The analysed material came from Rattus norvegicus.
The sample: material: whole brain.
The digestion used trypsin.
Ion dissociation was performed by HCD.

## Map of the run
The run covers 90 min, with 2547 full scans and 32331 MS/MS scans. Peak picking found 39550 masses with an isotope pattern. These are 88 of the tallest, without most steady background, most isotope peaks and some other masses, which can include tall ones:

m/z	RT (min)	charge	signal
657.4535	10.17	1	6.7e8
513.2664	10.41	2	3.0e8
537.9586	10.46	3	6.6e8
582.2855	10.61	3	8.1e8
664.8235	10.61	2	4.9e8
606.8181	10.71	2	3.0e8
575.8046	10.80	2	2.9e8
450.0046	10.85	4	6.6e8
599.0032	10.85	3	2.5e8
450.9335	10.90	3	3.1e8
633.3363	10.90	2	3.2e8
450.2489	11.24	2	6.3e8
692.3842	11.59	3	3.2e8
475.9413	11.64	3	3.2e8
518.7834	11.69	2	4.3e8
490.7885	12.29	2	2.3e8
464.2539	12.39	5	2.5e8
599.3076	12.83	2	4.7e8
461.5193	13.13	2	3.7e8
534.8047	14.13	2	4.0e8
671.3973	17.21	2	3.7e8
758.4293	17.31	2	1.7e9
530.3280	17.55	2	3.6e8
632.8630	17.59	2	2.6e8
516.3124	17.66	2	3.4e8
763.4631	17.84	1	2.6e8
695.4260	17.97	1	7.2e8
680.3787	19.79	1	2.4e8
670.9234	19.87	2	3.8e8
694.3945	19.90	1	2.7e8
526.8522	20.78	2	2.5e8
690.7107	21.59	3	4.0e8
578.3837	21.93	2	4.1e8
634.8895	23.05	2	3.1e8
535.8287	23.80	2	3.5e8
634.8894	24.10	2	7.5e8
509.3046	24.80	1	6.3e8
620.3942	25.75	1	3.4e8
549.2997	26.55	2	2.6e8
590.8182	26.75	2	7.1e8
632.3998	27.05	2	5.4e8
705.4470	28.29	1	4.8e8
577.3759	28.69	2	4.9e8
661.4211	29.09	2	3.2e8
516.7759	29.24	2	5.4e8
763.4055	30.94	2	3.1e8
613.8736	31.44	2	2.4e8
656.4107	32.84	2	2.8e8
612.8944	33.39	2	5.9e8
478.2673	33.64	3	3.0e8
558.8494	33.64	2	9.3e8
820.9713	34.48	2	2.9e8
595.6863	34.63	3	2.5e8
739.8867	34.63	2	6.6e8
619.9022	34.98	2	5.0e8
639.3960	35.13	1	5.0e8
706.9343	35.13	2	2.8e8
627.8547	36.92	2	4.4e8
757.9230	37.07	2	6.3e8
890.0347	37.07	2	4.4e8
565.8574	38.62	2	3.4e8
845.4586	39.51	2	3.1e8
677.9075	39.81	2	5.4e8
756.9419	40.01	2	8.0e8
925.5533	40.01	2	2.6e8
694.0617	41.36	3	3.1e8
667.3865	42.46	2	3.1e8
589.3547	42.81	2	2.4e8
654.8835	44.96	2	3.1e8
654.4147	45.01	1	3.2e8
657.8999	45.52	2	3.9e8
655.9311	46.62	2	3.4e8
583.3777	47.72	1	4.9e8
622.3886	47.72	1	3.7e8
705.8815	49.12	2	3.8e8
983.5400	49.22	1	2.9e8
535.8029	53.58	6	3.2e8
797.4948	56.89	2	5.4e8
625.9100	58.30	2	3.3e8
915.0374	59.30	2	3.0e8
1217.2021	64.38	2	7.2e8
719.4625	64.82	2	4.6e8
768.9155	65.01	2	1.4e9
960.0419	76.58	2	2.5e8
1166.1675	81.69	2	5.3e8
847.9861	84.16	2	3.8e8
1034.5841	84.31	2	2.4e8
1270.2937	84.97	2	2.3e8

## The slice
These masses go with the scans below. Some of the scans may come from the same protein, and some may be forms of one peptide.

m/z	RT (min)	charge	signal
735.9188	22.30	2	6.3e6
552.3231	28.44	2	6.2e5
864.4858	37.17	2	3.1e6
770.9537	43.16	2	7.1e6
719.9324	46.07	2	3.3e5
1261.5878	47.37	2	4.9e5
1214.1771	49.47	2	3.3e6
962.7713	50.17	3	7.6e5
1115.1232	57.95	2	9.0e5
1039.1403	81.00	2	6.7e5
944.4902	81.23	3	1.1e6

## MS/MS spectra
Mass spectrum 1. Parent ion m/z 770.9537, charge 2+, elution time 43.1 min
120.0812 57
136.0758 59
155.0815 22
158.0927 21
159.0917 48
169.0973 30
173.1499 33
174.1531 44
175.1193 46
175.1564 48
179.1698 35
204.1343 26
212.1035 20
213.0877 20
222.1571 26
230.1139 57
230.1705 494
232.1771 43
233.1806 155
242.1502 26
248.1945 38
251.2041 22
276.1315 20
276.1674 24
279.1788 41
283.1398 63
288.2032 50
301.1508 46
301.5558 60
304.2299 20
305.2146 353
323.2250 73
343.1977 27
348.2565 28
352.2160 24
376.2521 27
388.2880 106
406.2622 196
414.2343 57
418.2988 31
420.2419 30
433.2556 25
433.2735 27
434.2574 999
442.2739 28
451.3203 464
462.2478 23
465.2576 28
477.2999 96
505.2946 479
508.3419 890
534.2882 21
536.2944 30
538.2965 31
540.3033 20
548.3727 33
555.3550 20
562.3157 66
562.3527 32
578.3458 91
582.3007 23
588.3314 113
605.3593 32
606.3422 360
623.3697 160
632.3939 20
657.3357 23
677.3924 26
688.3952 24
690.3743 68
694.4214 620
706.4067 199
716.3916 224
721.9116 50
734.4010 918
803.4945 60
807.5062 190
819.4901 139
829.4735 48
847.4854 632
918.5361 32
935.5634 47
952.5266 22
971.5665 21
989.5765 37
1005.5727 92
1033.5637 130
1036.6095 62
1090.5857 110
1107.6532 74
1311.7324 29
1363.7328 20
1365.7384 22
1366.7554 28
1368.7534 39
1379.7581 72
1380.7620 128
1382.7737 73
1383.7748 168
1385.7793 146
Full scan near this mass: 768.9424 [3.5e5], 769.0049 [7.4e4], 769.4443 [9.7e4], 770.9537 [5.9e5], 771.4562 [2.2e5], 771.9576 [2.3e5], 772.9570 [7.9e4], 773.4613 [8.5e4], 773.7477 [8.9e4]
Top hit: (tmtpro)-EATQLWGK(tmtpro) 99%
Fragment annotation:
mz,ion
159.0917,Imm-W
212.1035,int(TQ-H2O)
230.1139,int(TQ)
242.1502,int(QL)
283.1398,int(ATQ-H2O)
301.1508,int(ATQ)
305.2146,whole tag
343.1977,int(TQL)
406.2622,a1
414.2343,int(ATQL)
434.2574,b1
451.3203,y1
477.2999,a2
505.2946,b2
508.3419,y2
578.3458,a3
588.3314,b3-H2O
606.3422,b3
677.3924,y3-NH3
694.4214,y3
706.4067,a4
716.3916,b4-H2O
734.4010,b4
807.5062,y4
819.4901,a5
829.4735,b5-H2O
847.4854,b5
918.5361,y5-NH3
935.5634,y5
1005.5727,a6
1033.5637,b6
1036.6095,y6
1090.5857,b7
1107.6532,y7

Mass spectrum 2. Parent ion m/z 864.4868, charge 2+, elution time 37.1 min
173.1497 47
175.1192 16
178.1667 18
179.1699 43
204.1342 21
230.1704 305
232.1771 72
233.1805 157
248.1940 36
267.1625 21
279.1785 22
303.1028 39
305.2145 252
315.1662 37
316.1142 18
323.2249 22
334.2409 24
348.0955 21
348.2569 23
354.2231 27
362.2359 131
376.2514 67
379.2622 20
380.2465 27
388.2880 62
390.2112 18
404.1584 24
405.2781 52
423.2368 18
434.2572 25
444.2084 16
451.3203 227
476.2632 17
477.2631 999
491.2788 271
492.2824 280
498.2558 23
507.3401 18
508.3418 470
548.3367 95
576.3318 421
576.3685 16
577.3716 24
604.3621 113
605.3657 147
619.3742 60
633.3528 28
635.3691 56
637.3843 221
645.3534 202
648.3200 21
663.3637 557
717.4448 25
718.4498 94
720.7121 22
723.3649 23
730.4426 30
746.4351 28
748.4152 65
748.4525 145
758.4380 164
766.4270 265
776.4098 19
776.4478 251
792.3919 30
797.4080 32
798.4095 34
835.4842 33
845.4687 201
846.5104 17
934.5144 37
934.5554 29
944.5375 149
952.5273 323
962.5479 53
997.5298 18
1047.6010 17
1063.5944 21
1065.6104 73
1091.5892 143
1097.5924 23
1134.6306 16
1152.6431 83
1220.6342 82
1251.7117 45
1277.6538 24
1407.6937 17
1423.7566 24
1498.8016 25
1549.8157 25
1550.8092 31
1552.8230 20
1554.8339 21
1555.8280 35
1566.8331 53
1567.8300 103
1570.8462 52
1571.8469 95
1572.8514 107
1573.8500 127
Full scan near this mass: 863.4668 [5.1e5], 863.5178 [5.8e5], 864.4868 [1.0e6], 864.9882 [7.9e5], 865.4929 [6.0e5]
Top hit: (tmtpro)-GDVSISVEEGK(tmtpro) 99%
Fragment annotation:
mz,ion
305.2145,whole tag
316.1142,int(EEG)
334.2409,a1
362.2359,b1
451.3203,y1
477.2631,b2
508.3418,y2
548.3367,a3
576.3318,b3
619.3742,y3-H2O
635.3691,a4
637.3843,y3
645.3534,b4-H2O
663.3637,b4
748.4152,y4-H2O
748.4525,a5
758.4380,b5-H2O
766.4270,y4
776.4478,b5
845.4687,b6-H2O
934.5144,y6-H2O
934.5554,a7
944.5375,b7-H2O
952.5273,y6
962.5479,b7
1047.6010,y7-H2O
1063.5944,a8
1065.6104,y7
1091.5892,b8
1134.6306,y8-H2O
1152.6431,y8
1220.6342,b9
1251.7117,y9
1277.6538,b10

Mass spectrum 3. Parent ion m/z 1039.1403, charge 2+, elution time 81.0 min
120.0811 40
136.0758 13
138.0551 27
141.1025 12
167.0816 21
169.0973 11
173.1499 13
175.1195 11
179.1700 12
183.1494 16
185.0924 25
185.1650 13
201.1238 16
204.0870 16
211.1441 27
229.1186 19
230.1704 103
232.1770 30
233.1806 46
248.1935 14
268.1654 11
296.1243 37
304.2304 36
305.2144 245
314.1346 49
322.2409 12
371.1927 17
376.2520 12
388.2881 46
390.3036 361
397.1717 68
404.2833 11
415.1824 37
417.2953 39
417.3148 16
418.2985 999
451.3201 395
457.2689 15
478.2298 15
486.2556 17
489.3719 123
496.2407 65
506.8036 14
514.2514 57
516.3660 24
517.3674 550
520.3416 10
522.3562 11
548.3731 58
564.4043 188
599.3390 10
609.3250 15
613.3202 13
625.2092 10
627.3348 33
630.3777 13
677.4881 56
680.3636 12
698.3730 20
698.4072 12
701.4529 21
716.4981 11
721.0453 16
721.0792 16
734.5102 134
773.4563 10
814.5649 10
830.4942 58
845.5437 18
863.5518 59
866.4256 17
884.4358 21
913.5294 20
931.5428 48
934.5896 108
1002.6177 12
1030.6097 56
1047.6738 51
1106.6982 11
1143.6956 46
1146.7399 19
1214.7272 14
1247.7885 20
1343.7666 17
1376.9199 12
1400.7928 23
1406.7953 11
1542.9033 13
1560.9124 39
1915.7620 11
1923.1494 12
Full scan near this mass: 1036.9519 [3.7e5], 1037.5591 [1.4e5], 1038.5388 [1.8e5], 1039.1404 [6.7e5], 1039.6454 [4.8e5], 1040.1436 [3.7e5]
Top hit: (tmtpro)-LVPSETVIAEGILK(tmtpro) 99%
Fragment annotation:
mz,ion
167.0816,int(PS-H2O)
185.0924,int(PS)
201.1238,int(TV)
296.1243,int(PSE-H2O)
305.2144,whole tag
314.1346,int(PSE)
371.1927,int(IAEG)
390.3036,a1
415.1824,int(PSET)
418.2985,b1
451.3201,y1
489.3719,a2
514.2514,int(PSETV)
517.3674,b2
564.4043,y2
627.3348,int(PSETVI)
677.4881,y3
701.4529,b4
716.4981,y4-H2O
734.5102,y4
830.4942,b5
845.5437,y5-H2O
863.5518,y5
913.5294,b6-H2O
931.5428,b6
934.5896,y6
1002.6177,a7
1030.6097,b7
1047.6738,y7
1143.6956,b8
1146.7399,y8
1214.7272,b9
1247.7885,y9
1343.7666,b10
1400.7928,b11
1542.9033,y12-H2O
1560.9124,y12

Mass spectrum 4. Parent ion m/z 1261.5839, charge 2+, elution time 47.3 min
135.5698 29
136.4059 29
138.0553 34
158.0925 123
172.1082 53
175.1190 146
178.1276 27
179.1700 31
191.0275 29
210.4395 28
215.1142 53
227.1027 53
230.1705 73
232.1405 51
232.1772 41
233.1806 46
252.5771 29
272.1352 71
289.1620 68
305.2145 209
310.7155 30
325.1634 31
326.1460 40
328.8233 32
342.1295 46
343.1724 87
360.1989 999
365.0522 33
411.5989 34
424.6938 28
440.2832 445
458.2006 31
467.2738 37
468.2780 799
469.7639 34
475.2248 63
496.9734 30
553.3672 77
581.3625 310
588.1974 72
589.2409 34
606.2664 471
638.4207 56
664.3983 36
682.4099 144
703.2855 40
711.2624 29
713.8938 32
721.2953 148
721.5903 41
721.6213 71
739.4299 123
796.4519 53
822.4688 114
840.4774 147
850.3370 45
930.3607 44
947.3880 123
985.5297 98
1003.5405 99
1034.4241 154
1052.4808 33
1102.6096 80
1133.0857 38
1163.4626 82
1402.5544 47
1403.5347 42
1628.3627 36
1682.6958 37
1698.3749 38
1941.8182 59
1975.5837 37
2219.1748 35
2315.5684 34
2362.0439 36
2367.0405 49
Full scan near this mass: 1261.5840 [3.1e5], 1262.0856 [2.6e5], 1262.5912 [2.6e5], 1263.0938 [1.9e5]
Top hit: (tmtpro)-YLTGTYVQEESPEDMDAGGR 99%
Fragment annotation:
mz,ion
158.0925,y1-NH3
175.1190,y1
215.1142,y2-NH3
227.1027,int(PE)
232.1405,y2
272.1352,y3-NH3
289.1620,y3
305.2145,whole tag
342.1295,int(PED)
343.1724,y4-NH3
360.1989,y4
440.2832,a1
458.2006,y5-NH3
468.2780,b1
475.2248,y5
553.3672,a2
581.3625,b2
588.1974,int(PEDMD)
589.2409,y6-NH3
606.2664,y6
664.3983,b3-H2O
682.4099,b3
703.2855,y7-H2O
721.2953,y7
739.4299,b4
822.4688,b5-H2O
840.4774,b5
850.3370,y8
930.3607,y9-NH3
947.3880,y9
985.5297,b6-H2O
1003.5405,b6
1034.4241,y10
1102.6096,b7
1163.4626,y11
1402.5544,y13-H2O
1403.5347,y13-NH3
1682.6958,y15
1941.8182,y18

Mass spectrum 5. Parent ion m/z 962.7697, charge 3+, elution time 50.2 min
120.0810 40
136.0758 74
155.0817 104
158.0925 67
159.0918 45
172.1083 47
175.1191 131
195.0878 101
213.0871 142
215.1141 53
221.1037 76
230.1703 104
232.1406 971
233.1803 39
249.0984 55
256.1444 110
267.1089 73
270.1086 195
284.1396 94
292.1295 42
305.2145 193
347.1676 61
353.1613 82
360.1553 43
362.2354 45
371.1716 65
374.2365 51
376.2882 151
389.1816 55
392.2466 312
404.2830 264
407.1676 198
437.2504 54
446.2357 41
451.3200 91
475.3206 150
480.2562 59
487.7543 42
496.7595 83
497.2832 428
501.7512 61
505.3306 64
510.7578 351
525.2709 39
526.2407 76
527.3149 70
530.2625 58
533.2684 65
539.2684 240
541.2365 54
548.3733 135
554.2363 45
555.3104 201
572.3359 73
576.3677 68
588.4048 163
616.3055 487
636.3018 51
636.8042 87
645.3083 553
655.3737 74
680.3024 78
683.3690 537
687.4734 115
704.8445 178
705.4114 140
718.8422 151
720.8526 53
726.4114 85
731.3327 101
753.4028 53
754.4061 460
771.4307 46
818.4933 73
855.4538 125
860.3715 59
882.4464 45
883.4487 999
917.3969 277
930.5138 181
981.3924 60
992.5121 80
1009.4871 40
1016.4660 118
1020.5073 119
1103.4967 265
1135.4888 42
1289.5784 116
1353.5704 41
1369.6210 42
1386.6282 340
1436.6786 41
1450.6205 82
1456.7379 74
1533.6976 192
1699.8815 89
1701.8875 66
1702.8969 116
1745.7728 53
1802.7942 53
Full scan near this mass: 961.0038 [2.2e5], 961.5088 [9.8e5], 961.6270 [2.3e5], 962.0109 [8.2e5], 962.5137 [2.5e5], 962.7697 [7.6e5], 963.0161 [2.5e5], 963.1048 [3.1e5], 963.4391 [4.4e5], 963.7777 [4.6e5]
Top hit: (tmtpro)-SYQAEHGPDFPWSVGEDM(ox)SVDGR 99%
Fragment annotation:
mz,ion
120.0810,Imm-F
136.0758,Imm-Y
155.0817,int(GP)
158.0925,y1-NH3
159.0918,Imm-W
175.1191,y1
195.0878,int(HG)
213.0871,int(PD)
215.1141,y2-NH3
232.1406,y2
249.0984,int(EH-H2O)
256.1444,int(PW-CO)
267.1089,int(EH)
270.1086,int(GPD)
284.1396,int(PW)
292.1295,int(YQ)
305.2145,whole tag
347.1676,y3
353.1613,int(PWS-H2O)
360.1553,int(PDF)
371.1716,int(PWS)
392.2466,b1
407.1676,int(HGPD)
446.2357,y4
501.7512,b6-H2O++
510.7578,b6++
527.3149,a2
530.2625,b7-H2O++
533.2684,y5
539.2684,b7++
555.3104,b2
616.3055,y6-CH4SO
636.3018,b9-H2O++
645.3083,b9++
655.3737,a3
680.3024,y6
683.3690,b3
718.8422,b10++
726.4114,a4
731.3327,y7-CH4SO
754.4061,b4
855.4538,a5
860.3715,y8-CH4SO
883.4487,b5
917.3969,y9-CH4SO
981.3924,y9
992.5121,a6
1016.4660,y10-CH4SO
1020.5073,b6
1103.4967,y11-CH4SO
1289.5784,y12-CH4SO
1353.5704,y12
1386.6282,y13-CH4SO
1436.6786,b10
1450.6205,y13
1533.6976,y14-CH4SO
1745.7728,y16-CH4SO
1802.7942,y17-CH4SO

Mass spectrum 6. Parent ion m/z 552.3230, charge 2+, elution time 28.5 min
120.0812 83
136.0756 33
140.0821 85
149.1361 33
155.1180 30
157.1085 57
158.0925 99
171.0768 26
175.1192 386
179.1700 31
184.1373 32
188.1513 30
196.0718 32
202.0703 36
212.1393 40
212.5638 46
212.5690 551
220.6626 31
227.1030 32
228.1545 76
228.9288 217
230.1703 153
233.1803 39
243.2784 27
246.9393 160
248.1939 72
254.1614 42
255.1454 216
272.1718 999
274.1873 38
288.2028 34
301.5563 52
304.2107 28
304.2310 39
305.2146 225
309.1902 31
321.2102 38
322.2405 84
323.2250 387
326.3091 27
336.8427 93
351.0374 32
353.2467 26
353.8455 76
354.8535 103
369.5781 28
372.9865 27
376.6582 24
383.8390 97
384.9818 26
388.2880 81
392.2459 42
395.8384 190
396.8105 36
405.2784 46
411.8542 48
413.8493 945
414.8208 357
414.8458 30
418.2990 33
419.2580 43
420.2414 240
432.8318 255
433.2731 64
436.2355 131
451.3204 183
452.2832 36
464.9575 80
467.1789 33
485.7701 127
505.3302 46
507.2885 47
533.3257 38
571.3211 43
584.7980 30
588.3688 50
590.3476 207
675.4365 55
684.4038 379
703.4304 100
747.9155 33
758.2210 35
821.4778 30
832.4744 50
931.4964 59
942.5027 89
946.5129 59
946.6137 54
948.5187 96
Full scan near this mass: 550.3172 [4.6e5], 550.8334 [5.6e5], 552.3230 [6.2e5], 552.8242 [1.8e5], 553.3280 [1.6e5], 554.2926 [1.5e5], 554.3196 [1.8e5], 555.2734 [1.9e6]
Top hit: (tmtpro)-DLGLEPR 60%; else (tmtpro)-DLGIEPR 30%
Fragment annotation (top candidate):
mz,ion
157.1085,y1-H2O
158.0925,y1-NH3
175.1192,y1
254.1614,y2-H2O
255.1454,y2-NH3
272.1718,y2
305.2146,whole tag
392.2459,a1
420.2414,b1
505.3302,a2
533.3257,b2
571.3211,y5
590.3476,b3
675.4365,a4
684.4038,y6
703.4304,b4
832.4744,b5

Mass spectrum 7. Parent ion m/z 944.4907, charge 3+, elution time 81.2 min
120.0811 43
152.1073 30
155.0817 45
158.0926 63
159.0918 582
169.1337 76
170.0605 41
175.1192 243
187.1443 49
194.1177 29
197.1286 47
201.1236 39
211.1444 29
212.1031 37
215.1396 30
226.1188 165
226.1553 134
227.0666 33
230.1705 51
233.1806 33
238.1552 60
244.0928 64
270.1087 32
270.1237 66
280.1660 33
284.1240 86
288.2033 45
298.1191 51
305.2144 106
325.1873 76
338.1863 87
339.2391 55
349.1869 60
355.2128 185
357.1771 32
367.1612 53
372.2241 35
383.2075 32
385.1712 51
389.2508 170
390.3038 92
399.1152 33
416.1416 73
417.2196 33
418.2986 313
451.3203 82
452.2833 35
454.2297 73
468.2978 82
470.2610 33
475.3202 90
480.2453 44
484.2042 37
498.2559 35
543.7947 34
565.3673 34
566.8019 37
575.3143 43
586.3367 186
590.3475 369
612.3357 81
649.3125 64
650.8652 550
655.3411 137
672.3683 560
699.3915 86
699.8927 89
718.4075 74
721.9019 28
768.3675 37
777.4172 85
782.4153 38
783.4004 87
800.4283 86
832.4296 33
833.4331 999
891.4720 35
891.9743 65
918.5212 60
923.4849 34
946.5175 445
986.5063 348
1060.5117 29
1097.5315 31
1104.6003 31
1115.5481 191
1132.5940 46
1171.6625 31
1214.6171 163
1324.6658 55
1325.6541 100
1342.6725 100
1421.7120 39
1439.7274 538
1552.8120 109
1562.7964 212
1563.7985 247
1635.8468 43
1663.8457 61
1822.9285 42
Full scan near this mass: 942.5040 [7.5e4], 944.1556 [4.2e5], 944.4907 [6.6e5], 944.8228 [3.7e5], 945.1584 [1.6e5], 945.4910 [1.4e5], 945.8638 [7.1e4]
Top hit: (tmtpro)-LGDQDLWM(ox)LPQVEWQPGETLR 90%
Fragment annotation:
mz,ion
155.0817,int(PG)
158.0926,y1-NH3
159.0918,Imm-W
175.1192,y1
187.1443,int(TL-CO)
197.1286,int(TL-H2O)
211.1444,int(LP)
215.1396,int(TL)
226.1188,int(PQ)
244.0928,int(DQ)
284.1240,int(PGE)
288.2033,y2
305.2144,whole tag
325.1873,int(PQV)
357.1771,int(QDL)
372.2241,y3-NH3
385.1712,int(PGET)
389.2508,y3
390.3038,a1
416.1416,int(GDQD)
418.2986,b1
454.2297,int(PQVE)
475.3202,b2
498.2559,int(PGETL)
575.3143,y5
590.3475,b3
655.3411,y6-NH3
672.3683,y6
718.4075,b4
768.3675,int(PQVEWQ)
782.4153,y7-H2O
783.4004,y7-NH3
800.4283,y7
833.4331,b5
918.5212,a6
946.5175,b6
986.5063,y8
1097.5315,y9-H2O
1104.6003,a7
1115.5481,y9
1132.5940,b7
1214.6171,y10
1324.6658,y11-H2O
1325.6541,y11-NH3
1342.6725,y11
1421.7120,y12-H2O
1439.7274,y12
1552.8120,y13
1635.8468,y14-CH4SO

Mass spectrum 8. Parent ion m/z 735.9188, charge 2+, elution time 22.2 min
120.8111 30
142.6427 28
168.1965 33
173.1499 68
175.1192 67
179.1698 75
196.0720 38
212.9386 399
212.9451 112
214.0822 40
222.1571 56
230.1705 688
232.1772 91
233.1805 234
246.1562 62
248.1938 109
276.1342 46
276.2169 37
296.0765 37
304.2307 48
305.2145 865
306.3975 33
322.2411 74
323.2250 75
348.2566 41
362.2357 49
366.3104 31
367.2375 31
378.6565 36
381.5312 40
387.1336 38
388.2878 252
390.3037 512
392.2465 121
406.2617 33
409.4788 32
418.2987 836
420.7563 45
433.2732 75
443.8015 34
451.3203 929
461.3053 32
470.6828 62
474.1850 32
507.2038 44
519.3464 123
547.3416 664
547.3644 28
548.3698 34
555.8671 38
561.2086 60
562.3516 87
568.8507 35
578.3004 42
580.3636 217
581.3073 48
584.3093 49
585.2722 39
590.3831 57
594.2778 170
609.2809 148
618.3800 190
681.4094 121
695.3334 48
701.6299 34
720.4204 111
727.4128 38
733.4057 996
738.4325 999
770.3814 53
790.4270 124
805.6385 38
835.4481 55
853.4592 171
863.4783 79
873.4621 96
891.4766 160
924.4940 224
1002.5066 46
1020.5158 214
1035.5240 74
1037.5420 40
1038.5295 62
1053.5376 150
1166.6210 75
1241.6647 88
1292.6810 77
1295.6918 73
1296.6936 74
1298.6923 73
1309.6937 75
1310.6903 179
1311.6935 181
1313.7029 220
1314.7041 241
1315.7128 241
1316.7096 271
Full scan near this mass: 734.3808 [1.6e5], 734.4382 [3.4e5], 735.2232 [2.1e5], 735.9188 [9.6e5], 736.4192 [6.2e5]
Top hit: (tmtpro)-LEADGTEK(tmtpro) 99%
Fragment annotation:
mz,ion
305.2145,whole tag
390.3037,a1
418.2987,b1
451.3203,y1
519.3464,a2
547.3416,b2
562.3516,y2-H2O
580.3636,y2
590.3831,a3
618.3800,b3
681.4094,y3
720.4204,y4-H2O
727.4128,prec-NH3++
733.4057,b4
738.4325,y4
790.4270,b5
835.4481,y5-H2O
853.4592,y5
863.4783,a6
873.4621,b6-H2O
891.4766,b6
924.4940,y6
1002.5066,b7-H2O
1020.5158,b7
1035.5240,y7-H2O
1053.5376,y7

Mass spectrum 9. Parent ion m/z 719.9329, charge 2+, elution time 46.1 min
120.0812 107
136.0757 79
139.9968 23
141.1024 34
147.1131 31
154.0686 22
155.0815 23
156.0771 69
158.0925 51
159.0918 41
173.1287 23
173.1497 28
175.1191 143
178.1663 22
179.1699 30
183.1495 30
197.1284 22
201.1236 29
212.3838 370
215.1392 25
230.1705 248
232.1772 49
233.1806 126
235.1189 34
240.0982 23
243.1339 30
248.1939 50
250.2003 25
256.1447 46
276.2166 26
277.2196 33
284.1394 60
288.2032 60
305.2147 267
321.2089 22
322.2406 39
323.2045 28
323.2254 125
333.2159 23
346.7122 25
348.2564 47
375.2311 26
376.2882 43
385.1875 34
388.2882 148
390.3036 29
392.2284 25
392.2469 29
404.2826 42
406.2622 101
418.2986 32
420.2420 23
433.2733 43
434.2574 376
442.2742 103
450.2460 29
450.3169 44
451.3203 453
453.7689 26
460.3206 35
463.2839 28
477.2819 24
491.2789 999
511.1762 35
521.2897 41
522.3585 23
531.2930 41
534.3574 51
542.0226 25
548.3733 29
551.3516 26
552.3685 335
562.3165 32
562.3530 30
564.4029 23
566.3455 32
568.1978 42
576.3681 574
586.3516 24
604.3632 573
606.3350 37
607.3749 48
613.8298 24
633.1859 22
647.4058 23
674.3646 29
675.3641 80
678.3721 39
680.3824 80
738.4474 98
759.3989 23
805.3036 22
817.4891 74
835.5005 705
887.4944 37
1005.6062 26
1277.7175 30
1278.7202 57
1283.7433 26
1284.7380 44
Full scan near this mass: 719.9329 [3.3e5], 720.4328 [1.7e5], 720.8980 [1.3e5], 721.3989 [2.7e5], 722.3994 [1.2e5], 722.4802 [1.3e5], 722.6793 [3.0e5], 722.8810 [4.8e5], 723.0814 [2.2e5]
Top hit: (tmtpro)-EGIPWTK(tmtpro) 98%
Fragment annotation:
mz,ion
159.0918,Imm-W
256.1447,int(PW-CO)
284.1394,int(PW)
305.2147,whole tag
385.1875,int(PWT)
406.2622,a1
434.2574,b1
451.3203,y1
463.2839,a2
491.2789,b2
534.3574,y2-H2O
552.3685,y2
576.3681,a3
586.3516,b3-H2O
604.3632,b3
738.4474,y3
817.4891,y4-H2O
835.5005,y4
887.4944,b5
1005.6062,y6

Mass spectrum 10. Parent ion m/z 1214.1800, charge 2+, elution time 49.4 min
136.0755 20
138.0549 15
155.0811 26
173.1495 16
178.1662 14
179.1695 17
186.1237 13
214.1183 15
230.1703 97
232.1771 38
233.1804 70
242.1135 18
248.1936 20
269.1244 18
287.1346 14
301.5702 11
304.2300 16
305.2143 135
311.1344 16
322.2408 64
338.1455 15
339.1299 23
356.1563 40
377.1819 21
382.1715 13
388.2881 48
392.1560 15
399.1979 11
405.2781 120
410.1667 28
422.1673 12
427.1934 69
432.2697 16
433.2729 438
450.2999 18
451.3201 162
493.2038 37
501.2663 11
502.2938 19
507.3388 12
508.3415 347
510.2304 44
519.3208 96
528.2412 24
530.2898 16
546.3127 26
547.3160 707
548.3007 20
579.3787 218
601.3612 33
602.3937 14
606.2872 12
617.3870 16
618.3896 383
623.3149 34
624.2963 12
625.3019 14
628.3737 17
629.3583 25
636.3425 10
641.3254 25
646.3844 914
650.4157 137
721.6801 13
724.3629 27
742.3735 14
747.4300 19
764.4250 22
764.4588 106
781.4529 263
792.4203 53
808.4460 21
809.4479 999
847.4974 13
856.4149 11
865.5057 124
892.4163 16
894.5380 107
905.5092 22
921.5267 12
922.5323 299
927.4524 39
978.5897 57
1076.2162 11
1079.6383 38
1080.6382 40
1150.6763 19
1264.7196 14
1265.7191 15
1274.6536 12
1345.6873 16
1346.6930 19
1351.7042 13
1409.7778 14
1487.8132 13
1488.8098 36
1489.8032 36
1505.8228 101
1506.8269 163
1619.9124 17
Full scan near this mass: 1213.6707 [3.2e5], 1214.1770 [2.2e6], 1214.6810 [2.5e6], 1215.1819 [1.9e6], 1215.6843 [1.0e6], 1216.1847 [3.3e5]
Top hit: (tmtpro)-QNVYIPGSNATLTNAAGK(tmtpro) 99%
Fragment annotation:
mz,ion
136.0755,Imm-Y
155.0811,int(PG)
186.1237,int(NV-CO)
214.1183,int(NV)
242.1135,int(PGS)
269.1244,int(NAT-H2O)
287.1346,int(NAT)
305.2143,whole tag
356.1563,int(PGSN)
377.1819,int(NVY)
405.2781,a1
427.1934,int(PGSNA)
433.2729,b1
451.3201,y1
508.3415,y2
519.3208,a2
528.2412,int(PGSNAT)
530.2898,b2-NH3
547.3160,b2
579.3787,y3
618.3896,a3
628.3737,b3-H2O
629.3583,b3-NH3
646.3844,b3
650.4157,y4
747.4300,y5-NH3
764.4588,y5
781.4529,a4
792.4203,b4-NH3
809.4479,b4
847.4974,y6-H2O
865.5057,y6
894.5380,a5
905.5092,b5-NH3
922.5323,b5
978.5897,y7
1079.6383,y8
1080.6382,y8 13C
1150.6763,y9
1264.7196,y10
1265.7191,y10 13C
1487.8132,y13-H2O
1488.8098,y13-NH3
1489.8032,y13-NH3 13C
1505.8228,y13
1506.8269,y13 13C

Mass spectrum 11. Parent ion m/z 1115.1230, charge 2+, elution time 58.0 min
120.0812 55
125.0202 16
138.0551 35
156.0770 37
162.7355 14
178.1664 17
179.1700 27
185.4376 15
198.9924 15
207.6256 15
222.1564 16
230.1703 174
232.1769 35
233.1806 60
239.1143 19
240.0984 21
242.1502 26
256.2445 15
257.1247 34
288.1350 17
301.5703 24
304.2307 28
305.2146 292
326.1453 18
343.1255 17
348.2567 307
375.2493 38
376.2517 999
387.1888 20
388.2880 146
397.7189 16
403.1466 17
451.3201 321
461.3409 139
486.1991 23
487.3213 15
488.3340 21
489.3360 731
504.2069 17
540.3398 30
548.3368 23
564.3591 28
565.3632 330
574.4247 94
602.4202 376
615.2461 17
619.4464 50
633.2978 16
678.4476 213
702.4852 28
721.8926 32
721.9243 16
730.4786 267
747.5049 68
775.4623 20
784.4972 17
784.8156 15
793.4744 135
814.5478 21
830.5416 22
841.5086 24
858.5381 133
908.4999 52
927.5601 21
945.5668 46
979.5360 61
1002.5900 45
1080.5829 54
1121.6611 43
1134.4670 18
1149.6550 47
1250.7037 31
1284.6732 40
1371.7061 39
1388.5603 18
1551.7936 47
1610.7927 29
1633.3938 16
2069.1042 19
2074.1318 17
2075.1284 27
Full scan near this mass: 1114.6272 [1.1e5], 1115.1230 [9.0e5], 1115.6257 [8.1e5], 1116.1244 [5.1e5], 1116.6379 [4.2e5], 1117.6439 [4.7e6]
Top hit: (tmtpro)-ALLQQSGFTADDINK(tmtpro) 99%
Fragment annotation:
mz,ion
120.0812,Imm-F
242.1502,int(LQ)
257.1247,int(QQ)
305.2146,whole tag
348.2567,a1
376.2517,b1
403.1466,int(TADD)
451.3201,y1
461.3409,a2
489.3360,b2
548.3368,y2-NH3
565.3632,y2
574.4247,a3
602.4202,b3
678.4476,y3
702.4852,a4
730.4786,b4
775.4623,y4-H2O
793.4744,y4
830.5416,a5
841.5086,b5-NH3
858.5381,b5
908.4999,y5
927.5601,b6-H2O
945.5668,b6
979.5360,y6
1002.5900,b7
1080.5829,y7
1121.6611,a8
1149.6550,b8
1250.7037,b9
1284.6732,y9
1371.7061,y10
1551.7936,b12
1610.7927,y12-NH3

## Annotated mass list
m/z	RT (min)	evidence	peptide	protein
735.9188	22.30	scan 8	(tmtpro)-LEADGTEK(tmtpro)	Exoc2
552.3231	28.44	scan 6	(tmtpro)-DLGLEPR (I or L uncertain)	Pcdhga5
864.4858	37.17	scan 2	(tmtpro)-GDVSISVEEGK(tmtpro)	Eprs1
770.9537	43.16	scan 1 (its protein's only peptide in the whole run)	(tmtpro)-EATQLWGK(tmtpro)	Scpep1 (rests on one peptide)
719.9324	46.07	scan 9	(tmtpro)-EGIPWTK(tmtpro)	Exoc2 (or a close relative)
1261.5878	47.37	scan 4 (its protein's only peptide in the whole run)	(tmtpro)-YLTGTYVQEESPEDMDAGGR	Agap1 (rests on one peptide)
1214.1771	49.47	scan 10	(tmtpro)-QNVYIPGSNATLTNAAGK(tmtpro)	Pcdhga5
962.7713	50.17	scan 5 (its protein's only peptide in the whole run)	(tmtpro)-SYQAEHGPDFPWSVGEDM(ox)SVDGR	Abhd16a (rests on one peptide)
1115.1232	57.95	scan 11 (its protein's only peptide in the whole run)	(tmtpro)-ALLQQSGFTADDINK(tmtpro)	Hspa14 (rests on one peptide)
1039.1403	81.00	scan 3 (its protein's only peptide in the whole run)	(tmtpro)-LVPSETVIAEGILK(tmtpro)	Amigo2 (rests on one peptide)
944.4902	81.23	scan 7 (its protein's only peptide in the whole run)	(tmtpro)-LGDQDLWM(ox)LPQVEWQPGETLR	Mrpl46 (rests on one peptide)

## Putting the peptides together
- Scans 6 and 10: 2 peptides of Protocadherin gamma a5 (Pcdhga5, A0A9K3Y883). These scans cover residues 51-57 and 893-910 of its 932 residues.
- Scans 8 and 9: 2 peptides of Exocyst complex component 2 (Exoc2, O54921). These scans cover residues 17-23 and 226-233 of its 924 residues. 1 of the peptides could also come from a close relative.